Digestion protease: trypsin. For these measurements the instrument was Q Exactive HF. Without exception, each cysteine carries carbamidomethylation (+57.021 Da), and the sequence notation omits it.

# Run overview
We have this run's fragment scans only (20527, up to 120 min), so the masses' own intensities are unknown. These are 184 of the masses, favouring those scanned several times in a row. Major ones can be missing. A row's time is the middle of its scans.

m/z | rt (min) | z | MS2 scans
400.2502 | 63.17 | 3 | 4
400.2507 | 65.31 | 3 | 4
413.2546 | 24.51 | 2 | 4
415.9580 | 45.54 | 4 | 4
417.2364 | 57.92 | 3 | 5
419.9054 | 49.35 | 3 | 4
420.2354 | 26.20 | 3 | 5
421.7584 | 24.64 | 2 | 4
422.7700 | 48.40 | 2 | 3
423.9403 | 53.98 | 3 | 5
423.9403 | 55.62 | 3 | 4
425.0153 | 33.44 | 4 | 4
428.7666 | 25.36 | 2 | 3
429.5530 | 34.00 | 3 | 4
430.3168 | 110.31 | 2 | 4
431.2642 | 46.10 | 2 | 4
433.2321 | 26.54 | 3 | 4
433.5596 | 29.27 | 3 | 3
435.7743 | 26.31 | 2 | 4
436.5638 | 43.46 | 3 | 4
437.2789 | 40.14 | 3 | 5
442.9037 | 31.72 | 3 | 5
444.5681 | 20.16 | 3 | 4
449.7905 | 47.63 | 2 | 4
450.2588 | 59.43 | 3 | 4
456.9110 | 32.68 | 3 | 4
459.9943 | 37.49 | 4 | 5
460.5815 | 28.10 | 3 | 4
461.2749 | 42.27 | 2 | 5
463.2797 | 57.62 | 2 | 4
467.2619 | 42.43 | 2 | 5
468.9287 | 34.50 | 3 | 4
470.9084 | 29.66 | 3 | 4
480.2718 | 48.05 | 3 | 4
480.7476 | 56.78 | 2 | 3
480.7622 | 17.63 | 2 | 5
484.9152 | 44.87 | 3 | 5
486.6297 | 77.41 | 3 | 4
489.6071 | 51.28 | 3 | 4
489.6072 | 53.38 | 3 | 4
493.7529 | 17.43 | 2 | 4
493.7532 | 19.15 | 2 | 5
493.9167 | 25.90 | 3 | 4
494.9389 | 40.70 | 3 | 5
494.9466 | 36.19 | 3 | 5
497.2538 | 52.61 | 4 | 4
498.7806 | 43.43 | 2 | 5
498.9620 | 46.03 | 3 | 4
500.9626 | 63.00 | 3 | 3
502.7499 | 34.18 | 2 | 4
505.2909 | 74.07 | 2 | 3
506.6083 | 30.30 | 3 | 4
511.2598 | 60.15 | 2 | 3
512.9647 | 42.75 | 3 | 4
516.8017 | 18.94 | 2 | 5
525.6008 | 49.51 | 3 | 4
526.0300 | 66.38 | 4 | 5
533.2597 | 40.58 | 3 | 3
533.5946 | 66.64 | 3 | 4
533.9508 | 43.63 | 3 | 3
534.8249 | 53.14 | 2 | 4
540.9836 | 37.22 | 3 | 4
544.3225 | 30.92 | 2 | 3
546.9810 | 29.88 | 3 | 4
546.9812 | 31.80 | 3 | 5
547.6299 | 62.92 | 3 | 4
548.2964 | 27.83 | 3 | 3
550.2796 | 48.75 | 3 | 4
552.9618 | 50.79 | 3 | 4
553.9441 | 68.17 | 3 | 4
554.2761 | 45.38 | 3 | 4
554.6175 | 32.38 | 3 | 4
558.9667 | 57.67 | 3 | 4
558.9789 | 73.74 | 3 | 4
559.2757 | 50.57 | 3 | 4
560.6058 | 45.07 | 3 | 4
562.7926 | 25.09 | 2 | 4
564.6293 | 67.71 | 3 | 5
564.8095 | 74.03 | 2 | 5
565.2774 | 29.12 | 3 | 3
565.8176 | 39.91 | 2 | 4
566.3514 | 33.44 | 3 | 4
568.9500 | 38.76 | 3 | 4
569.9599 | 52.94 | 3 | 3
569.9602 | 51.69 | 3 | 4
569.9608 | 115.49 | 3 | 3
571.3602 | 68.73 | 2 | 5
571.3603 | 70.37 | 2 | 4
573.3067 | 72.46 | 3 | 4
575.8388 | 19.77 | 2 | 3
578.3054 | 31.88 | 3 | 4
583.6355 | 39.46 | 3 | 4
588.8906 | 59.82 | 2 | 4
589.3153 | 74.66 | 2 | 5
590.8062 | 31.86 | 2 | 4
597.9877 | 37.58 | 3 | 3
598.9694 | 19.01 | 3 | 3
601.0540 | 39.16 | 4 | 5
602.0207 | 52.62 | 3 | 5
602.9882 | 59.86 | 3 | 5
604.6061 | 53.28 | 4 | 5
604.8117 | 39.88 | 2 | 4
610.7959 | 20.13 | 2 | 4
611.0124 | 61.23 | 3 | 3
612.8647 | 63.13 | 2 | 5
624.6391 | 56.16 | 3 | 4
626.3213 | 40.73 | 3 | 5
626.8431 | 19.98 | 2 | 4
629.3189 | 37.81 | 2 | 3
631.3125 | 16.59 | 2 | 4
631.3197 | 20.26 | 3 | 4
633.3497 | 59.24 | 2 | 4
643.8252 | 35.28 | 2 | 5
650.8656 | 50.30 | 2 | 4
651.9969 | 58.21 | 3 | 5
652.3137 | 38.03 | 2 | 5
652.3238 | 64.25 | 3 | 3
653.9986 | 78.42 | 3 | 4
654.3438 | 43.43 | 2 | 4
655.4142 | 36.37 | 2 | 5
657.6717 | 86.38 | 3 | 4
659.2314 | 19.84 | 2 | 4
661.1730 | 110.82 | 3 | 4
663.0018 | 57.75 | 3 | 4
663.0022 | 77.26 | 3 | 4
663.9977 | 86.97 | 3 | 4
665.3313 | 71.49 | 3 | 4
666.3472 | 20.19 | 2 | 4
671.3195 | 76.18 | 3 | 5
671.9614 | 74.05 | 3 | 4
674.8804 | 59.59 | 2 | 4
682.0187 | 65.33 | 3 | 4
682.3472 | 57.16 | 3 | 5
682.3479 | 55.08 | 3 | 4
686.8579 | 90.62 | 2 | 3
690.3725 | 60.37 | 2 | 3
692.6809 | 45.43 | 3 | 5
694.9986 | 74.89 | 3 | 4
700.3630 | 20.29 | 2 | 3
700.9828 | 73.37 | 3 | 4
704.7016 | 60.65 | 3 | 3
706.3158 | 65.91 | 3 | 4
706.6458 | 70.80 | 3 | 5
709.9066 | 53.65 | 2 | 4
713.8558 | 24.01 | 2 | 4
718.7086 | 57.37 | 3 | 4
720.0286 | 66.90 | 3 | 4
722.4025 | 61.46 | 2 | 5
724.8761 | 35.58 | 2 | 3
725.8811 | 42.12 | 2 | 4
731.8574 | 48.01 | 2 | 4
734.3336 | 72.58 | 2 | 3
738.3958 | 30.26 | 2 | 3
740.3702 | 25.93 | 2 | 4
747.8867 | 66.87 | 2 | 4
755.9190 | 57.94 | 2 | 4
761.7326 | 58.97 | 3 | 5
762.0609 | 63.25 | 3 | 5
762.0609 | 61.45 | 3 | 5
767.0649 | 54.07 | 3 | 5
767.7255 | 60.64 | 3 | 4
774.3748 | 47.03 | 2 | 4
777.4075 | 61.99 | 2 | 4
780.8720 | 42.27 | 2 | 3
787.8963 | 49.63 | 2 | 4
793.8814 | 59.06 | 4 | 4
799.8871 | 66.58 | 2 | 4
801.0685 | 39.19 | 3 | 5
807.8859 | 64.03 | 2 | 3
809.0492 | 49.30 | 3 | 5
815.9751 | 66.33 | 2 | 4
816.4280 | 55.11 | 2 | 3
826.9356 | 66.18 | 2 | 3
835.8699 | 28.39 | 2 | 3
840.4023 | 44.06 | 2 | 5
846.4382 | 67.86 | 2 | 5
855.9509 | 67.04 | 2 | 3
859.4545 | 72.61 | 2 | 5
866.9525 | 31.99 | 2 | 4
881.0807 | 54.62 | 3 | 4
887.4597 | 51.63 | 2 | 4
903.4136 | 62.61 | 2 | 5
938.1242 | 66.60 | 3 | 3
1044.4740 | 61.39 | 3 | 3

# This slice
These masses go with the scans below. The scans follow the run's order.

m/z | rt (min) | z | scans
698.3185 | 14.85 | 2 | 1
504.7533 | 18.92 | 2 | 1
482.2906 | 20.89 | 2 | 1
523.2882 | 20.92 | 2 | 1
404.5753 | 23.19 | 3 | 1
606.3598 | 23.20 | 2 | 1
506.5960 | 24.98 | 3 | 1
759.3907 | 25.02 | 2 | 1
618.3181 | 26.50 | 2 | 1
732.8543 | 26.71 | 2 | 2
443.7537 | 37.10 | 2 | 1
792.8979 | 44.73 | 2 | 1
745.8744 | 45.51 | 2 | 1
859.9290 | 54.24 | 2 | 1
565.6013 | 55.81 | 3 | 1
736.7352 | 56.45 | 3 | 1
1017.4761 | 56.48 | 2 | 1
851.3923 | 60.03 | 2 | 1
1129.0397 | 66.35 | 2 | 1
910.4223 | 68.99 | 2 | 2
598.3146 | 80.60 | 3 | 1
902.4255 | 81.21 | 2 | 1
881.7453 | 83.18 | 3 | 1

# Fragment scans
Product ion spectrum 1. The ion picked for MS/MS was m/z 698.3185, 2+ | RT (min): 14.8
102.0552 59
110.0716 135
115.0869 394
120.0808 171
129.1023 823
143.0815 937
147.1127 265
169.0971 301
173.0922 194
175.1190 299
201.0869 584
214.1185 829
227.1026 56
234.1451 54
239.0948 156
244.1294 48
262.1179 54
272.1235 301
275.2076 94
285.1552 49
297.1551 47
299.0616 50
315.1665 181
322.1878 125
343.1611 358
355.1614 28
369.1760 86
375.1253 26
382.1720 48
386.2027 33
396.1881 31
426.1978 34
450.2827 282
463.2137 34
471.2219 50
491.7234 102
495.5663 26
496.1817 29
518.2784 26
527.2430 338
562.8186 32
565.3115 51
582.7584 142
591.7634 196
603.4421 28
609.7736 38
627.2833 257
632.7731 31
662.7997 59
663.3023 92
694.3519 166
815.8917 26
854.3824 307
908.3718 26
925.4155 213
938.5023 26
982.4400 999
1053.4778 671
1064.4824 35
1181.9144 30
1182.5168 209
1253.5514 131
Interpreted peaks:
y1 +R	175.1190
y2 +F	322.1878
y3 +K	450.2827
y4 +D	565.3115
y5 +E	694.3519
y6 +C	854.3824
y7 +A	925.4155
y7²⁺	463.2137
y8 +G	982.4400
y8²⁺	491.7234
y9 +A	1053.4778
y9²⁺	527.2430
y10 +E	1182.5168
y10²⁺	591.7634
y11 +A	1253.5514
y11²⁺	627.2833
y12²⁺ +A	662.7997
b2 +AA	143.0815
b3 +A	214.1185
b4 +E	343.1611
b6 +AG	471.2219
y10-H2O²⁺	582.7584
b5-H2O	396.1881
a2	115.0869
a4	315.1665
internal-AE-CO	173.0922
internal-AE	201.0869
internal-DK	244.1294
internal-AAE	272.1235
imm(E)	102.0552
imm(F)	120.0808
y12²⁺ 13C	663.3023
Sequences that fit: {"AAAEAGACEDKFR": "99%"}

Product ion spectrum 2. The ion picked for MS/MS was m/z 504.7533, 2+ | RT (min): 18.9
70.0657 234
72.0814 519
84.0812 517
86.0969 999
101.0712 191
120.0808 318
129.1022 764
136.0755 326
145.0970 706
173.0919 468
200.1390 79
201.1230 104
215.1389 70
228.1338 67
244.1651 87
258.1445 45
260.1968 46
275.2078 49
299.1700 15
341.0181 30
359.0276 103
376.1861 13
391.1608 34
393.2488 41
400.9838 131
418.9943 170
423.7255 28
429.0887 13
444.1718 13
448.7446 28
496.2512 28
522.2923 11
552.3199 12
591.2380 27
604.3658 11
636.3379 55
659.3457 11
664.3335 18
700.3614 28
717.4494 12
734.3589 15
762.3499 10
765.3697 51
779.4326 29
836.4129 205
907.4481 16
Interpreted peaks:
y3 +FVK	393.2488
y4 +E	522.2923
y5 +N	636.3379
y6 +E	765.3697
y7 +A	836.4129
y8 +A	907.4481
b2 +TA	173.0919
y1-H2O	129.1022
a2	145.0970
internal-EFV	376.1861
internal-NEF	391.1608
internal-AENE	444.1718
imm(V)	72.0814
imm(K-NH3)	84.0812
imm(F)	120.0808
Sequences that fit: {"TAAENEFVK": "99%"}

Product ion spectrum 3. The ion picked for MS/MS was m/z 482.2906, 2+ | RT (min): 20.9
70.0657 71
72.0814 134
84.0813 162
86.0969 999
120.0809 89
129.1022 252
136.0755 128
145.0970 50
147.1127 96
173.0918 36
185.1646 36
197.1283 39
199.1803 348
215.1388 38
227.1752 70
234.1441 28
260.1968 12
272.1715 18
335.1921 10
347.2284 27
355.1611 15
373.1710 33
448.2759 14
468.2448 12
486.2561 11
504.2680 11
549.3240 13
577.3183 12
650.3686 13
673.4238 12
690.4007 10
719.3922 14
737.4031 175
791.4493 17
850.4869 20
Interpreted peaks:
y1 +K	147.1127
y2 +S	234.1441
y3 +L	347.2284
y4 +T	448.2759
y5 +T	549.3240
y6 +T	650.3686
y7 +S	737.4031
y8 +I	850.4869
b2 +II	227.1752
y1-H2O	129.1022
y7-H2O	719.3922
a2	199.1803
internal-TL-H2O	197.1283
internal-TL	215.1388
imm(K-NH3)	84.0813
imm(L/I)	86.0969
Sequences that fit: {"IISTTTLSK": "99%"}

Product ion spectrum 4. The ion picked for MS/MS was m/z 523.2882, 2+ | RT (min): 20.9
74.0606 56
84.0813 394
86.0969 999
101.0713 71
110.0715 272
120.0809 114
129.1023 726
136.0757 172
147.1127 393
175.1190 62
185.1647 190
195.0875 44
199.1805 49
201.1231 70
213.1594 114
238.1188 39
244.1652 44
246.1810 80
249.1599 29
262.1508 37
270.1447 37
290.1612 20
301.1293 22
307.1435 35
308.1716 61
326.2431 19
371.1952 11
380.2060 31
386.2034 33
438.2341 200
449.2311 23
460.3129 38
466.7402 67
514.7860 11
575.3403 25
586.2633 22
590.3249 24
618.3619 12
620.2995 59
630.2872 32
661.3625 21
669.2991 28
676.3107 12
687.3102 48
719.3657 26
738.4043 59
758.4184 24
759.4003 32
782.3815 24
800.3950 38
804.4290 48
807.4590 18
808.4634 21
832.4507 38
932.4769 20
Interpreted peaks:
y1 +K	147.1127
y2 +V	246.1810
y4 +TL	460.3129
y5 +D	575.3403
y6 +Y	738.4043
y7²⁺ +H	438.2341
y8 +G	932.4769
y8²⁺	466.7402
b3 +LGH	308.1716
b5 +YD	586.2633
b6 +T	687.3102
b7 +L	800.3950
y1-H2O	129.1023
b3-H2O	290.1612
b6-H2O	669.2991
b7-H2O	782.3815
internal-LV-CO	185.1647
internal-GH	195.0875
internal-LV	213.1594
internal-HY	301.1293
imm(T)	74.0606
imm(K-NH3)	84.0813
imm(L/I)	86.0969
imm(H)	110.0715
imm(Y)	136.0757
Sequences that fit: {"LGHYDTLVK": "99%"}

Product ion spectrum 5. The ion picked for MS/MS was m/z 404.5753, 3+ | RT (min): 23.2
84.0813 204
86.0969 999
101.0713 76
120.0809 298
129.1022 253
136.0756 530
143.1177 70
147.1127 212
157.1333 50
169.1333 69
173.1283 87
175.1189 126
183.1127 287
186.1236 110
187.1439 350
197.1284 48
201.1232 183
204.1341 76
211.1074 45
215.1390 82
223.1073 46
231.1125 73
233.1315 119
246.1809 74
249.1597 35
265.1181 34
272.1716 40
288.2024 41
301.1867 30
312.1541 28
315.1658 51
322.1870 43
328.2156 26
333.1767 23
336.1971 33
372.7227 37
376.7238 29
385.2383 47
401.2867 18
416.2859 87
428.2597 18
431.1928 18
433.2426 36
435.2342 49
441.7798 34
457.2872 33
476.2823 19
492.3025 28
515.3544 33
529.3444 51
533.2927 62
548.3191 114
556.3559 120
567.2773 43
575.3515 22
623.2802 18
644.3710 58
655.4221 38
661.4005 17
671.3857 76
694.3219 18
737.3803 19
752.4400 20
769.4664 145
Interpreted peaks:
y1 +K	147.1127
y2 +G	204.1341
y3 +P	301.1867
y4 +R	457.2872
y5 +V	556.3559
y6 +V	655.4221
y6²⁺	328.2156
y7 +N	769.4664
y7²⁺	385.2383
y8²⁺ +I	441.7798
y9²⁺ +T	492.3025
y1-H2O	129.1022
y2-H2O	186.1236
y7-NH3	752.4400
y7-NH3²⁺	376.7238
b2-H2O	211.1074
b3-H2O	312.1541
a2	201.1232
imm(K-NH3)	84.0813
imm(L/I)	86.0969
Sequences that fit: {"EVTINVVRPGK": "99%"}

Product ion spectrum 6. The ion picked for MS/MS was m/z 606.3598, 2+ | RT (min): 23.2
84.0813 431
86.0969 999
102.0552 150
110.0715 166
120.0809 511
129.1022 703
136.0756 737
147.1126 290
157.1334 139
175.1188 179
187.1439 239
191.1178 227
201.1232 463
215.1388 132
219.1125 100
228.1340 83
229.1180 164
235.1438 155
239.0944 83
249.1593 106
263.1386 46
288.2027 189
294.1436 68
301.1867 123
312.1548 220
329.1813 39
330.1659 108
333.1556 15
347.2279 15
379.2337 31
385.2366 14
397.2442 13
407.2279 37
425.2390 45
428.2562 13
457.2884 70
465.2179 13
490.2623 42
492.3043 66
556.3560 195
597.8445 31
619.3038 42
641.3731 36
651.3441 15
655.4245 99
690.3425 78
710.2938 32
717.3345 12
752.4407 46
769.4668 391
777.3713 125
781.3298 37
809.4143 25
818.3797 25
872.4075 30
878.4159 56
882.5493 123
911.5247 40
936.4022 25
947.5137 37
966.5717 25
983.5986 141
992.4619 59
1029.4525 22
The same neutral mass as scan 5, in a different charge state and at about the same time. Recurring here: scan 5's y1, y3, y4, y5, y6, y7, y7²⁺ and y9²⁺.
Interpreted peaks:
y1 +K	147.1126
y3 +PG	301.1867
y4 +R	457.2884
y5 +V	556.3560
y6 +V	655.4245
y7 +N	769.4668
y7²⁺	385.2366
y8 +I	882.5493
y9 +T	983.5986
y9²⁺	492.3043
b2 +EV	229.1180
b3 +T	330.1659
b8	911.5247
y1-H2O	129.1022
y7-NH3	752.4407
y9-NH3	966.5717
b3-H2O	312.1548
b4-H2O	425.2390
a1	102.0552
a2	201.1232
precursor-NH3²⁺	597.8445
internal-TI-CO	187.1439
internal-TI	215.1388
internal-IN	228.1340
internal-TIN	329.1813
imm(K-NH3)	84.0813
imm(L/I)	86.0969
Sequences that fit: {"EVTINVVRPGK": "99%"}

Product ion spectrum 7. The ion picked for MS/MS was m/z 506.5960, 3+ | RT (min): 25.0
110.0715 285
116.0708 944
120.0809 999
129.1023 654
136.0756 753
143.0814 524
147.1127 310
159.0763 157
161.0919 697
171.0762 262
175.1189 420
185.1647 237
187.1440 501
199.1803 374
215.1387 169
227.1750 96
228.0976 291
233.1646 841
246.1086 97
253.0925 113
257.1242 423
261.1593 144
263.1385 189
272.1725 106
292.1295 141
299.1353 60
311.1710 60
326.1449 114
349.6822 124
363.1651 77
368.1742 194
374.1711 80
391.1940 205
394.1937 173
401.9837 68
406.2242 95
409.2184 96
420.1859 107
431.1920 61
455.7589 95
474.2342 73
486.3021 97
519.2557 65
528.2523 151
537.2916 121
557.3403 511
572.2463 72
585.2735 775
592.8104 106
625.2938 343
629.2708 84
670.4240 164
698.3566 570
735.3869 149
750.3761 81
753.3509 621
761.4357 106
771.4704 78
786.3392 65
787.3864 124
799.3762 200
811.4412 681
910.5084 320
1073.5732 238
Interpreted peaks:
y1 +R	175.1189
y3 +SE	391.1940
y4 +H	528.2523
y5 +G	585.2735
y6 +L	698.3566
y6²⁺	349.6822
y7 +I	811.4412
y7²⁺	406.2242
y8 +V	910.5084
y8²⁺	455.7589
y9 +Y	1073.5732
y9²⁺	537.2916
b3 +STG	246.1086
y3-NH3	374.1711
y10-NH3²⁺	592.8104
b2-H2O	171.0762
b3-H2O	228.0976
b4-H2O	299.1353
a2	161.0919
internal-GAQ	257.1242
internal-AQY	363.1651
internal-GAQY	420.1859
imm(H)	110.0715
imm(Y)	136.0756
Sequences that fit: {"STGAQYVILGHSER": "99%"}

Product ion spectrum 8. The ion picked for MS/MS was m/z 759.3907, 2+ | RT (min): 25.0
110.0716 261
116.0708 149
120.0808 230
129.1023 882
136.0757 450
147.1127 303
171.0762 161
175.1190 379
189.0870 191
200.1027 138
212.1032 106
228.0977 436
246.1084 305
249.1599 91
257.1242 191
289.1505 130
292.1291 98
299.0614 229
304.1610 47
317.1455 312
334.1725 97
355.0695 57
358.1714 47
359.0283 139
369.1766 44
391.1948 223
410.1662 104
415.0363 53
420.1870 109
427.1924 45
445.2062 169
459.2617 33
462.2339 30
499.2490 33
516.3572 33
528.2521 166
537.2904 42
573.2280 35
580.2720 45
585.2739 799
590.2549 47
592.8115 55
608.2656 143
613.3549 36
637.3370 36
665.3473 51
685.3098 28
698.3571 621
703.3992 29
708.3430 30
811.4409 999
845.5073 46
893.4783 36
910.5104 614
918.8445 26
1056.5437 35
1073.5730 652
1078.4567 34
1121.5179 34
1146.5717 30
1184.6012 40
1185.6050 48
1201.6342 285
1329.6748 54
Same neutral mass as scan 7, in a different charge state and at about the same time. The peaks in common include that scan's y3, y4, y5, y6, y7, y8, y9 and y9²⁺.
Interpreted peaks:
y1 +R	175.1190
y2 +E	304.1610
y3 +S	391.1948
y4 +H	528.2521
y5 +G	585.2739
y6 +L	698.3571
y7 +I	811.4409
y8 +V	910.5104
y9 +Y	1073.5730
y9²⁺	537.2904
y10 +Q	1201.6342
y12²⁺ +GA	665.3473
b2 +ST	189.0870
b3 +G	246.1084
b4 +A	317.1455
b5 +Q	445.2062
b6 +Y	608.2656
y8-NH3	893.4783
y9-NH3	1056.5437
y10-NH3	1184.6012
y10-NH3²⁺	592.8115
b2-H2O	171.0762
b3-H2O	228.0977
b5-H2O	427.1924
b6-H2O	590.2549
a4	289.1505
a6	580.2720
internal-AQ	200.1027
internal-GAQ	257.1242
internal-QY	292.1291
internal-TGAQ	358.1714
internal-GAQY	420.1870
internal-AQYV	462.2339
imm(H)	110.0716
imm(Y)	136.0757
y10-NH3 13C	1185.6050
Sequences that fit: {"STGAQYVILGHSER": "99%"}

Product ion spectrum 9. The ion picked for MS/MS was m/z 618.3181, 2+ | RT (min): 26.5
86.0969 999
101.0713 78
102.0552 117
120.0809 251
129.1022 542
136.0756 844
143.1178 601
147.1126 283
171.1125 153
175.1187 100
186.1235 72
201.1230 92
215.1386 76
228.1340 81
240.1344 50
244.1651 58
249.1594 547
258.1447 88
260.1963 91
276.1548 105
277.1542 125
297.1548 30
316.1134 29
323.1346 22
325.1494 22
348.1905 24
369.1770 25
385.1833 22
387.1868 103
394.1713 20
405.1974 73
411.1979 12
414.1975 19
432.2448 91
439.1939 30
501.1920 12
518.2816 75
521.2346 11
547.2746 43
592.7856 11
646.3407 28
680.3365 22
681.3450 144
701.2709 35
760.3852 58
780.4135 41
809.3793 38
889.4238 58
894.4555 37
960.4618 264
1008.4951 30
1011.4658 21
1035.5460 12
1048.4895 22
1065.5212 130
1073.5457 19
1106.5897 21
Interpreted peaks:
y1 +K	147.1126
y2 +E	276.1548
y3 +E	405.1974
y4 +I	518.2816
y5 +Y	681.3450
y6 +V	780.4135
y7 +N	894.4555
y8 +N	1008.4951
y9 +G	1065.5212
b2 +GI	171.1125
b3 +G	228.1340
y1-H2O	129.1022
y2-H2O	258.1447
y3-H2O	387.1868
y9-NH3	1048.4895
b4-NH3	325.1494
b5-NH3	439.1939
a2	143.1178
internal-YI-CO	249.1594
internal-YI	277.1542
internal-GNNV	385.1833
imm(L/I)	86.0969
imm(E)	102.0552
imm(Y)	136.0756
Sequences that fit: {"GIGNNVYIEEK": "99%"}

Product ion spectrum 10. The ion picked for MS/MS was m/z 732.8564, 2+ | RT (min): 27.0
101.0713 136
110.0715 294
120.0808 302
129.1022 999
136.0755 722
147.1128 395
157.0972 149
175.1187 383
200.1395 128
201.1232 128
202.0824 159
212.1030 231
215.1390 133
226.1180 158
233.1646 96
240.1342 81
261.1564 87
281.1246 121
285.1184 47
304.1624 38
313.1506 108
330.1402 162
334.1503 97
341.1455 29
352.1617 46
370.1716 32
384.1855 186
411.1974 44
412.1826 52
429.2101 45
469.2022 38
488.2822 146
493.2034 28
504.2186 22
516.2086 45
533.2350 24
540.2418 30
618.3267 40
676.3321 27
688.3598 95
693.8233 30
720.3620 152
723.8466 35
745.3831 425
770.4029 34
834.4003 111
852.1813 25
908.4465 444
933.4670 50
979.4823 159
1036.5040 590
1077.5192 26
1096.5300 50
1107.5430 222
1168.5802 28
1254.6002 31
Interpreted peaks:
y1 +R	175.1187
y2 +E	304.1624
y4 +AL	488.2822
y6 +AE	688.3598
y7 +G	745.3831
y8 +Y	908.4465
y9 +A	979.4823
y10 +G	1036.5040
y11 +A	1107.5430
b2 +VG	157.0972
b5 +SNA	429.2101
b3-H2O	226.1180
b4-NH3	341.1455
b5-H2O	411.1974
b5-NH3	412.1826
b6-NH3	469.2022
b7-NH3	540.2418
a2	129.1022
precursor-H2O²⁺	723.8466
internal-SN	202.0824
internal-GSNA	330.1402
imm(Y)	136.0755
Sequences that fit: {"VGSNAGAYGAEALER": "99%"}

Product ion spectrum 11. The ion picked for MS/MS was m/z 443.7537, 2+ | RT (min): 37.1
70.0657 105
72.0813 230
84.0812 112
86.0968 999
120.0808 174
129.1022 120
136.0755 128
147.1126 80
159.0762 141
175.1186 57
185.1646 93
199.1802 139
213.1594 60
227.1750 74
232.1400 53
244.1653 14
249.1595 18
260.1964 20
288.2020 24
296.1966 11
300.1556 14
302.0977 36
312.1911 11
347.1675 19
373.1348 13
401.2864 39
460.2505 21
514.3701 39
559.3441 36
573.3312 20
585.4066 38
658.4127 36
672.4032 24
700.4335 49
Interpreted peaks:
y1 +R	175.1186
y2 +I	288.2020
y3 +I	401.2864
y4 +L	514.3701
y5 +A	585.4066
y6 +D	700.4335
b3 +DAD	302.0977
b4 +A	373.1348
a2	159.0762
internal-LI-CO	199.1802
internal-LI	227.1750
internal-DAL	300.1556
imm(L/I)	86.0968
Sequences that fit: {"DADALIIR": "99%"}

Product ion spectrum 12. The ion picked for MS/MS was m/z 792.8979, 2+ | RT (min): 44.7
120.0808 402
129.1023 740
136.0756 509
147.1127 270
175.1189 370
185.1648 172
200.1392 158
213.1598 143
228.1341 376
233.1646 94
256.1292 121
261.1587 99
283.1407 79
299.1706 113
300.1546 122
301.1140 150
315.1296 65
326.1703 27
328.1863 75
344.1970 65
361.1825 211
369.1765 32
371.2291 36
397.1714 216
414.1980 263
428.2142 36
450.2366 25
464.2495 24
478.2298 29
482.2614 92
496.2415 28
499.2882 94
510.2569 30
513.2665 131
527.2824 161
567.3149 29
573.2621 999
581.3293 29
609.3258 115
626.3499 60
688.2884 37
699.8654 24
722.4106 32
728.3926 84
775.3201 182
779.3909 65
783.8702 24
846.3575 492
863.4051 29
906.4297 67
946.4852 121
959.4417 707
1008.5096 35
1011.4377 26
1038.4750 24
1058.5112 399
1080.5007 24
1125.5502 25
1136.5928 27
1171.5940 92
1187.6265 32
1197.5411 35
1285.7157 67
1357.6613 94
Interpreted peaks:
y1 +R	175.1189
y3 +AD	361.1825
y5 +PD	573.2621
y6 +D	688.2884
y7 +S	775.3201
y8 +A	846.3575
y9 +I	959.4417
y10 +V	1058.5112
y11 +L	1171.5940
y13 +AD	1357.6613
b2 +LN	228.1341
b3 +A	299.1706
b4 +D	414.1980
b5 +L	527.2824
b6 +V	626.3499
b4-NH3	397.1714
b5-NH3	510.2569
b6-NH3	609.3258
b7-NH3	722.4106
a2	200.1392
a5	499.2882
internal-LV-CO	185.1648
internal-LV	213.1598
internal-ADL	300.1546
internal-NAD	301.1140
internal-DLV	328.1863
internal-VIAS	371.2291
Sequences that fit: {"LNADLVIASDPDADR": "99%"}

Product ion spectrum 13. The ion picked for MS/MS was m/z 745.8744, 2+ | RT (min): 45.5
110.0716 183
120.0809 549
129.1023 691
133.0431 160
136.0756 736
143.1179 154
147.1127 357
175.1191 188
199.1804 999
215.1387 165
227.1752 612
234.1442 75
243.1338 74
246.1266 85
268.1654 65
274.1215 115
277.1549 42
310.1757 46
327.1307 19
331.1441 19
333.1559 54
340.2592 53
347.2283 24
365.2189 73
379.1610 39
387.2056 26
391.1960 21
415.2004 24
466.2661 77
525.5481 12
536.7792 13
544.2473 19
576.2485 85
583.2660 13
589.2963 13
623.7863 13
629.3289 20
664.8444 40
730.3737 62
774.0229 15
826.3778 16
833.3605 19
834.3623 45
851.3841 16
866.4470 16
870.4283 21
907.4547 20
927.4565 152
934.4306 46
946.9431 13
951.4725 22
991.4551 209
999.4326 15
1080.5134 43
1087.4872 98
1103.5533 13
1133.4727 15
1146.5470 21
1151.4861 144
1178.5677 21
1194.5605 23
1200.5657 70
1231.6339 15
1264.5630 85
Interpreted peaks:
y1 +K	147.1127
y3 +FA	365.2189
y4 +T	466.2661
y5 +Y	629.3289
y6 +T	730.3737
y8 +GM(+15.99)	934.4306
y9 +G	991.4551
y10 +C	1151.4861
y10²⁺	576.2485
y11 +L	1264.5630
b2 +LI	227.1752
b3 +L	340.2592
y1-H2O	129.1023
y9-CH4SO	927.4565
y10-CH4SO	1087.4872
y10-H2O	1133.4727
y10-CH4SO²⁺	544.2473
y11-CH4SO	1200.5657
y11-H2O²⁺	623.7863
a2	199.1804
internal-LC-CO	246.1266
internal-LC	274.1215
internal-LCG	331.1441
internal-ILC	387.2056
imm(F)	120.0809
imm(C(cam))	133.0431
imm(Y)	136.0756
Sequences that fit: {"LILCGGM(+15.99)TYTFAK": "99%"}

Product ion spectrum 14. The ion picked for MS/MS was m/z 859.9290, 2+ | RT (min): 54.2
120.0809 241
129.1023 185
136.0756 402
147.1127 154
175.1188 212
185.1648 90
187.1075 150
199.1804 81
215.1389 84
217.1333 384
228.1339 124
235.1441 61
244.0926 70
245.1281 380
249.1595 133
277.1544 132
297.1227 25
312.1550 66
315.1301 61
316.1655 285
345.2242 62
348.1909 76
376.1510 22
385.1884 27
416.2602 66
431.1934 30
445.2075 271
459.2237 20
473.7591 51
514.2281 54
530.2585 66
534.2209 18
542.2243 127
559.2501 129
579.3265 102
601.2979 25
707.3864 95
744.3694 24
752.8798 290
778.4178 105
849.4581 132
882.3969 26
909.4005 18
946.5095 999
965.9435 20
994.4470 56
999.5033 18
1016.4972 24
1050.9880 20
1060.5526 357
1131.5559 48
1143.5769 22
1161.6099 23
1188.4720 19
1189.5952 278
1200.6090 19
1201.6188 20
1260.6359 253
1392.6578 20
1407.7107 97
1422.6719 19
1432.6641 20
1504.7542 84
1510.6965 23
Interpreted peaks:
y1 +R	175.1188
y3 +AV	345.2242
y4 +A	416.2602
y5 +Y	579.3265
y6 +Q	707.3864
y7 +A	778.4178
y8 +A	849.4581
y9 +P	946.5095
y9²⁺	473.7591
y10 +N	1060.5526
y11 +E	1189.5952
y12 +A	1260.6359
y13 +F	1407.7107
y14 +P	1504.7542
y14²⁺	752.8798
b3 +DVP	312.1550
b4 +F	459.2237
b5 +A	530.2585
y14-NH3²⁺	744.3694
a2	187.1075
internal-PF-CO	217.1333
internal-EN	244.0926
internal-PF	245.1281
internal-AEN	315.1301
internal-PFA	316.1655
internal-PFAE	445.2075
internal-PFAEN	559.2501
imm(F)	120.0809
imm(Y)	136.0756
Sequences that fit: {"DVPFAENPAAQYAAVR": "99%"}

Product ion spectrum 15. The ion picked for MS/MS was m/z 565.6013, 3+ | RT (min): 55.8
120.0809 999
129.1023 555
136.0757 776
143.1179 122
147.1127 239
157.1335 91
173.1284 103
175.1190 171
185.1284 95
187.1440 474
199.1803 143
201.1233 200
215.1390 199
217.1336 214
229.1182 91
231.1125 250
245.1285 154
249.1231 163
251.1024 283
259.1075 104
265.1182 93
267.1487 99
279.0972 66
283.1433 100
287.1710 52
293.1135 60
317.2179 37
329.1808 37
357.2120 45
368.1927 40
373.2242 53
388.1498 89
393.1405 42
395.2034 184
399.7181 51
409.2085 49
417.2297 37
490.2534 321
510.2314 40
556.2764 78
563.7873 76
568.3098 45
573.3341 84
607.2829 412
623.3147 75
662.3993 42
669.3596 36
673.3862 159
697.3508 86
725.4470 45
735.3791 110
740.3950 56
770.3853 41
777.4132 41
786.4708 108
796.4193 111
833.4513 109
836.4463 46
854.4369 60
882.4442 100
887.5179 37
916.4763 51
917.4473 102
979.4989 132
Interpreted peaks:
y1 +R	175.1190
y3 +GY	395.2034
y4 +D	510.2314
y5 +P	607.2829
y6 +K	735.3791
y6²⁺	368.1927
y7 +F	882.4442
y8 +P	979.4989
y8²⁺	490.2534
y9²⁺ +F	563.7873
b2-H2O	259.1075
b3-H2O	388.1498
a2	249.1231
internal-FP-CO	217.1336
internal-FP	245.1285
internal-EY-CO	265.1182
internal-EY	293.1135
internal-PFK	373.2242
imm(F)	120.0809
imm(Y)	136.0757
Sequences that fit: {"EFEYFPFKPDGYR": "99%"}

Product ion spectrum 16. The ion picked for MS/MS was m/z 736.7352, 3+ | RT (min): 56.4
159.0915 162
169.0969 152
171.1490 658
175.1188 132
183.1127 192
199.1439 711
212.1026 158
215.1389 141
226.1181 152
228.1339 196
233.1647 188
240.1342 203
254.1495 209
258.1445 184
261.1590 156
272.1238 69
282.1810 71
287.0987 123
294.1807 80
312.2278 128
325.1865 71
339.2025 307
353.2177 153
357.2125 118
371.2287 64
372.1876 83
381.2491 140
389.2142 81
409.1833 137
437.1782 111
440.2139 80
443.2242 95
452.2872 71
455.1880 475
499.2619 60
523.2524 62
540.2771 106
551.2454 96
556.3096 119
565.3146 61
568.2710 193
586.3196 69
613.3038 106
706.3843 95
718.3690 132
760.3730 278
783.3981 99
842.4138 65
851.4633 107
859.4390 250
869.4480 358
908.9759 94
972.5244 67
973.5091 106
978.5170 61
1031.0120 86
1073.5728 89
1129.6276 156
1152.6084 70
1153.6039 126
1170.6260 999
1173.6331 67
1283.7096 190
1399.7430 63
Interpreted peaks:
y4	499.2619
y5 +N	613.3038
y6 +F	760.3730
y7 +V	859.4390
y8 +I	972.5244
y9 +T	1073.5728
y10 +P	1170.6260
y11 +L	1283.7096
y16²⁺	869.4480
b2 +VV	199.1439
b3 +I	312.2278
y7-NH3	842.4138
y10-H2O	1152.6084
y10-NH3	1153.6039
b4-H2O	381.2491
b5-H2O	452.2872
a2	171.1490
internal-AP	169.0969
internal-TI	215.1389
internal-PAG	226.1181
internal-APA	240.1342
internal-GND	287.0987
internal-VISA	371.2287
internal-NDLP	440.2139
internal-PAGND	455.1880
internal-PAGNDL	568.2710
Sequences that fit: {"VVISAPAGNDLPTIVFNTNHK picked at isotope +1": "99%"}

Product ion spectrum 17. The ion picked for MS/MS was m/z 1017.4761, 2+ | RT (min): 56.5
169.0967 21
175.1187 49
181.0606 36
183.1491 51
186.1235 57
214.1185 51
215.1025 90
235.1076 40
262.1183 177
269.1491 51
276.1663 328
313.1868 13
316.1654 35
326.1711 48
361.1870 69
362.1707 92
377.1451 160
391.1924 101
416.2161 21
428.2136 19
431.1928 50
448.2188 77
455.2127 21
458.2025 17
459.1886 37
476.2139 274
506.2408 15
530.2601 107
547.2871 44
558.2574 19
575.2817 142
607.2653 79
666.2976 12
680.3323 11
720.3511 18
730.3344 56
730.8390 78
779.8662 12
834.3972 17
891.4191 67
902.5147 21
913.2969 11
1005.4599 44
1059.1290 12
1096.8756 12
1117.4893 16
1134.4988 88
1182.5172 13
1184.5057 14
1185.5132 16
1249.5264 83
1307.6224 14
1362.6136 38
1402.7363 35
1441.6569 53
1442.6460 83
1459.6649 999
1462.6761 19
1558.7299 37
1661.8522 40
Interpreted peaks:
y1 +R	175.1187
y2 +T	276.1663
y3 +D	391.1924
y5 +TD	607.2653
y6 +I	720.3511
y7 +N	834.3972
y8 +G	891.4191
y9 +N	1005.4599
y10 +E	1134.4988
y11 +D	1249.5264
y12 +L	1362.6136
y13 +P	1459.6649
y13²⁺	730.3344
y14 +V	1558.7299
y14²⁺	779.8662
b2 +VD	215.1025
b3 +F	362.1707
b4 +N	476.2139
b5 +V	575.2817
y13-H2O	1441.6569
y13-NH3	1442.6460
b4-H2O	458.2025
b4-NH3	459.1886
b5-NH3	558.2574
a4	448.2188
a5	547.2871
internal-NV-CO	186.1235
internal-NV	214.1185
internal-FN	262.1183
internal-PLD	326.1711
internal-FNV	361.1870
internal-DFN	377.1451
internal-PLDE	455.2127
y13²⁺ 13C	730.8390
Sequences that fit: {"VDFNVPLDENGNITDDTR": "75%"}

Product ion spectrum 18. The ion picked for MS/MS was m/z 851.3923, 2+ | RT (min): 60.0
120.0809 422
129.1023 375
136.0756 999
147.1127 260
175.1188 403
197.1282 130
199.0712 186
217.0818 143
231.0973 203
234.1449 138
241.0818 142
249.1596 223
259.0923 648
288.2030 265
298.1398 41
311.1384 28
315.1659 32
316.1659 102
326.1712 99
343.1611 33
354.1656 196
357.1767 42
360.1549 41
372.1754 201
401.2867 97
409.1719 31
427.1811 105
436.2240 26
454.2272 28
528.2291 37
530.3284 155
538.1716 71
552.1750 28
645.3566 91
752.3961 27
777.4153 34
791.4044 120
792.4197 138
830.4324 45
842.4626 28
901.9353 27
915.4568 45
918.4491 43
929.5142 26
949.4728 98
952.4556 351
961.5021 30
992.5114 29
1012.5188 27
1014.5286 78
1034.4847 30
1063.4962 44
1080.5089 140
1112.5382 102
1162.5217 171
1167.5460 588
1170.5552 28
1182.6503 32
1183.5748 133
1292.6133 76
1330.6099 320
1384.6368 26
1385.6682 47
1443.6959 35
Interpreted peaks:
y1 +R	175.1188
y2 +I	288.2030
y3 +L	401.2867
y4 +E	530.3284
y5 +D	645.3566
y6 +F	792.4197
y7 +C	952.4556
y8 +Q	1080.5089
y9 +S	1167.5460
y10 +Y	1330.6099
y11 +L	1443.6959
b2 +EE	259.0923
b3 +L	372.1754
y8-NH3	1063.4962
b2-H2O	241.0818
b3-H2O	354.1656
a2	231.0973
internal-CFDE	552.1750
imm(F)	120.0809
imm(Y)	136.0756
Sequences that fit: {"EELYSQCFDELIR": "50%", "EELYSQCFDEIIR": "50%"}
These differ only by I and L, which have the same mass.

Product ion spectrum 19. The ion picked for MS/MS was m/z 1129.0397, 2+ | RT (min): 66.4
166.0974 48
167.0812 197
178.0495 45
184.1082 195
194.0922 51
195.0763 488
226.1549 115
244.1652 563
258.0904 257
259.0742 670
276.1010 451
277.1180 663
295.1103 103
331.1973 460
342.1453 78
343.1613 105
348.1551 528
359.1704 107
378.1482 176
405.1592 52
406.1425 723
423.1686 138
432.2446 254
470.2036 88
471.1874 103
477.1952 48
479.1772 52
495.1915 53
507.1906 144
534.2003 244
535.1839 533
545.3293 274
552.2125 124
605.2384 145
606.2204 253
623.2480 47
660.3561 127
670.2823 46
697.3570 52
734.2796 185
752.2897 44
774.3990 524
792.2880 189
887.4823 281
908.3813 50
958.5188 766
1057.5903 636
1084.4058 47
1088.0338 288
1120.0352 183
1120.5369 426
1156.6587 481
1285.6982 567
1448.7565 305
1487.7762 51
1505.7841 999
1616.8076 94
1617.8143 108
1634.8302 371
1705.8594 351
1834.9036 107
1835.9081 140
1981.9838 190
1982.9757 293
Interpreted peaks:
y2 +PK	244.1652
y3 +S	331.1973
y4 +T	432.2446
y5 +L	545.3293
y6 +D	660.3561
y7 +N	774.3990
y8 +I	887.4823
y9 +A	958.5188
y10 +V	1057.5903
y11 +V	1156.6587
y12 +E	1285.6982
y13 +Y	1448.7565
y14 +G	1505.7841
y15 +E	1634.8302
y16 +A	1705.8594
y17 +E	1834.9036
y18 +F	1981.9838
b2 +QM(+15.99)	276.1010
b3 +F	423.1686
b4 +E	552.2125
b5 +A	623.2480
b6 +E	752.2897
y2-H2O	226.1549
y14-H2O	1487.7762
y15-H2O	1616.8076
b2-H2O	258.0904
b2-NH3	259.0742
b3-CH4SO	359.1704
b3-H2O	405.1592
b3-NH3	406.1425
b4-H2O	534.2003
b4-NH3	535.1839
b5-H2O	605.2384
b5-NH3	606.2204
b6-H2O	734.2796
b7-NH3	792.2880
b8-CH4SO	908.3813
precursor-H2O²⁺	1120.0352
internal-FE	277.1180
internal-M(+15.99)F	295.1103
internal-IND	343.1613
internal-FEA	348.1551
internal-FEAE	477.1952
internal-EGYE	479.1772
internal-M(+15.99)FEA	495.1915
precursor-H2O²⁺ 13C	1120.5369
y15-H2O 13C	1617.8143
y17 13C	1835.9081
y18 13C	1982.9757
Sequences that fit: {"QM(+15.99)FEAEGYEVVAINDLTSPK": "99%"}

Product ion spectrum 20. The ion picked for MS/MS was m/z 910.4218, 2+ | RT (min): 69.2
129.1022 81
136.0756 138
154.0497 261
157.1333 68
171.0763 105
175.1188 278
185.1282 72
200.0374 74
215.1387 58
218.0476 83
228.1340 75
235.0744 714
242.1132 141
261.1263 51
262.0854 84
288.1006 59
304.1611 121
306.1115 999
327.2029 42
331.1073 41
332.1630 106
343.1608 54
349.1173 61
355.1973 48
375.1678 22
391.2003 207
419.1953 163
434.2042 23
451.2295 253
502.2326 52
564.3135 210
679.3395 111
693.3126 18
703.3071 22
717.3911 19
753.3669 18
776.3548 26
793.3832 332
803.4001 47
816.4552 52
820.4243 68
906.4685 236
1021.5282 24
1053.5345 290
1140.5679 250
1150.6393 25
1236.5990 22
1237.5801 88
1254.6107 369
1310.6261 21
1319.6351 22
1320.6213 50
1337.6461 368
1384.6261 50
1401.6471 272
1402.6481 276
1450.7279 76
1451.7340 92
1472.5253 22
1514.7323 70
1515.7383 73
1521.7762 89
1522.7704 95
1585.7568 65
Interpreted peaks:
y1 +R	175.1188
y2 +E	304.1611
y3 +F	451.2295
y4 +I	564.3135
y5 +D	679.3395
y6 +N	793.3832
y7 +I	906.4685
y8 +F	1053.5345
y9 +S	1140.5679
y10 +N	1254.6107
y11 +M(+15.99)	1401.6471
y12 +I	1514.7323
b3 +SMS	306.1115
b4 +I	419.1953
y3-NH3	434.2042
y6-NH3	776.3548
y10-H2O	1236.5990
y10-NH3	1237.5801
y11-CH4SO	1337.6461
y11-NH3	1384.6261
y12-CH4SO	1450.7279
b3-H2O	288.1006
b5-CH4SO	502.2326
b7-CH4SO	703.3071
a4	391.2003
internal-IN	228.1340
internal-IM(+15.99)	261.1263
internal-M(+15.99)N	262.0854
internal-M(+15.99)NS-H2O	331.1073
internal-MSI	332.1630
internal-IND	343.1608
internal-M(+15.99)NS	349.1173
internal-IM(+15.99)N	375.1678
y11 13C	1402.6481
y12-CH4SO 13C	1451.7340
y12 13C	1515.7383
Sequences that fit: {"SMSIM(+15.99)NSFINDIFER": "99%"}

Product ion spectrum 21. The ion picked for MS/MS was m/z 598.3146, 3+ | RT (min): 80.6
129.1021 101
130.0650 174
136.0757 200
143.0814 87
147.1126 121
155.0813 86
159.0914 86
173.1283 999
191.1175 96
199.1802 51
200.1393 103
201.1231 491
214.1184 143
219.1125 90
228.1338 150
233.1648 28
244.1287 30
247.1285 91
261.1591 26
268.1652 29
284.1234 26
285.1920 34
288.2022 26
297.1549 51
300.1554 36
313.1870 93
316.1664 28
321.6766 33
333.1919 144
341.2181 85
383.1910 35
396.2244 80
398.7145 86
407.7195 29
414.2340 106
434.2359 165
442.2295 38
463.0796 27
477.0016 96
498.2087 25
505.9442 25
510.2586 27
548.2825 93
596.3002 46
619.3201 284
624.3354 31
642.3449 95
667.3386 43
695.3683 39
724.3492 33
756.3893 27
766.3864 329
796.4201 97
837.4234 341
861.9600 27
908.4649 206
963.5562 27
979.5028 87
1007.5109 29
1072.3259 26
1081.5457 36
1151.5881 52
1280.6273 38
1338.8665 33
Interpreted peaks:
y1 +K	147.1126
y2 +W	333.1919
y3 +T	434.2359
y4 +N	548.2825
y5 +A	619.3201
y6 +F	766.3864
y7 +A	837.4234
y8 +A	908.4649
y9 +A	979.5028
y11 +AT	1151.5881
y12 +E	1280.6273
b2 +TV	201.1231
b5 +GGV	414.2340
b7 +VE	642.3449
y1-H2O	129.1021
y2-NH3	316.1664
b4-H2O	297.1549
b5-H2O	396.2244
b7-H2O	624.3354
b8-H2O	695.3683
b9-H2O	796.4201
a2	173.1283
internal-AA	143.0814
internal-AF-CO	191.1175
internal-VGG	214.1184
internal-AF	219.1125
internal-ATA	244.1287
internal-VEA	300.1554
internal-VGGV	313.1870
imm(W)	159.0914
Sequences that fit: {"TVGGVVEATAAAFANTWK": "99%"}

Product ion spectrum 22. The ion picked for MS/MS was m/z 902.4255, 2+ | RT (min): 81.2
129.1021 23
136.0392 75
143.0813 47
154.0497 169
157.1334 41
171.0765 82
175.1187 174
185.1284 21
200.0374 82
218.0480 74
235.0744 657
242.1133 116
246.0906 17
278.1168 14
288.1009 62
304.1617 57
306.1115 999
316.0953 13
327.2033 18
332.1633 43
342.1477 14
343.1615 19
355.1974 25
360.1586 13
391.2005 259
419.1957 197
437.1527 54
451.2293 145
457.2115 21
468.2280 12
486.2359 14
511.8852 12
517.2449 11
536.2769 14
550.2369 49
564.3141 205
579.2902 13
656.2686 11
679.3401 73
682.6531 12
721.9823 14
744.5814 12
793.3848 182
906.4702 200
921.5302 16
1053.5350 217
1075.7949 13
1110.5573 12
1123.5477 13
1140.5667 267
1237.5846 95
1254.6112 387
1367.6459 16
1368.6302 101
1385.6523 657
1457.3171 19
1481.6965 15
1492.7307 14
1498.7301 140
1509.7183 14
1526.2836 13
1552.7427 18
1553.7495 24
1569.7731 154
Compared with scan 20, this peptide measures about 15.99 Da lighter. The peaks in common include scan 20's y3, y4, y5, y6, y7, y8, y9 and y10. Moved by the same mass: scan 20's y11 to 1385.6523, y12 to 1498.7301.
Interpreted peaks:
y1 +R	175.1187
y2 +E	304.1617
y3 +F	451.2293
y4 +I	564.3141
y5 +D	679.3401
y6 +N	793.3848
y7 +I	906.4702
y8 +F	1053.5350
y9 +S	1140.5667
y10 +N	1254.6112
y11 +M	1385.6523
y12 +I	1498.7301
b3 +SMS	306.1115
b4 +I	419.1957
b5 +M	550.2369
y9-NH3	1123.5477
y10-NH3	1237.5846
y11-H2O	1367.6459
y11-NH3	1368.6302
y12-NH3	1481.6965
b3-H2O	288.1009
a3	278.1168
a4	391.2005
internal-MN	246.0906
internal-MSI	332.1633
internal-IND	343.1615
Sequences that fit: {"SMSIMNSFINDIFER": "99%"}

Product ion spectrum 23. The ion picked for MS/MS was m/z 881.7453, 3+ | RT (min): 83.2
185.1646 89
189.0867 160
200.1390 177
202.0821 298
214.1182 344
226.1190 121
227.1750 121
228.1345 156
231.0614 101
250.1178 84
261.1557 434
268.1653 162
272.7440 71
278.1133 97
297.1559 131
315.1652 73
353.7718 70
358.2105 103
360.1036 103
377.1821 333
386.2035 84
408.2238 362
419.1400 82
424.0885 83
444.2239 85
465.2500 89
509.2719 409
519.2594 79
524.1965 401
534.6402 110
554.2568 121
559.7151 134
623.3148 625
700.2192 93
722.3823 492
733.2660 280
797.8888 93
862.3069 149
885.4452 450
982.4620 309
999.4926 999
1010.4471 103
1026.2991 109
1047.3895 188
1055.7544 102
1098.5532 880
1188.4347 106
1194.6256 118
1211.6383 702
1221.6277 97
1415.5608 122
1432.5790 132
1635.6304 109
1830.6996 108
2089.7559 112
Interpreted peaks: none made
Sequences that fit: unassigned

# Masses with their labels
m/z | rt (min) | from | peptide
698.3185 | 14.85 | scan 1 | AAAEAGACEDKFR
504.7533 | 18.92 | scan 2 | TAAENEFVK
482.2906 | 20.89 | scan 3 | IISTTTLSK
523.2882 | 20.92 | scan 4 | LGHYDTLVK
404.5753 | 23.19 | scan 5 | EVTINVVRPGK
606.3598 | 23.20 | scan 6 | EVTINVVRPGK
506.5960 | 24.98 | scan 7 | STGAQYVILGHSER
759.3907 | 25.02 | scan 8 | STGAQYVILGHSER
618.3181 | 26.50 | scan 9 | GIGNNVYIEEK
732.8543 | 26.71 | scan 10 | VGSNAGAYGAEALER
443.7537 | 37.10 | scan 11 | DADALIIR
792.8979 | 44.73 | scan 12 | LNADLVIASDPDADR
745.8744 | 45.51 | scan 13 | LILCGGM(+15.99)TYTFAK
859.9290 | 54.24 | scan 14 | DVPFAENPAAQYAAVR
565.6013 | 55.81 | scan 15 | EFEYFPFKPDGYR
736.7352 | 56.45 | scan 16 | VVISAPAGNDLPTIVFNTNHK picked at isotope +1
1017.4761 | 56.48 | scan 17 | VDFNVPLDENGNITDDTR (uncertain)
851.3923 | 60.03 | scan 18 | EELYSQCFDELIR (I or L uncertain)
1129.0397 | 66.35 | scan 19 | QM(+15.99)FEAEGYEVVAINDLTSPK
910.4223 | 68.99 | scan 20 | SMSIM(+15.99)NSFINDIFER
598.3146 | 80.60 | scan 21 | TVGGVVEATAAAFANTWK
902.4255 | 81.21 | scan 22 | SMSIMNSFINDIFER
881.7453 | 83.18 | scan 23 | unassigned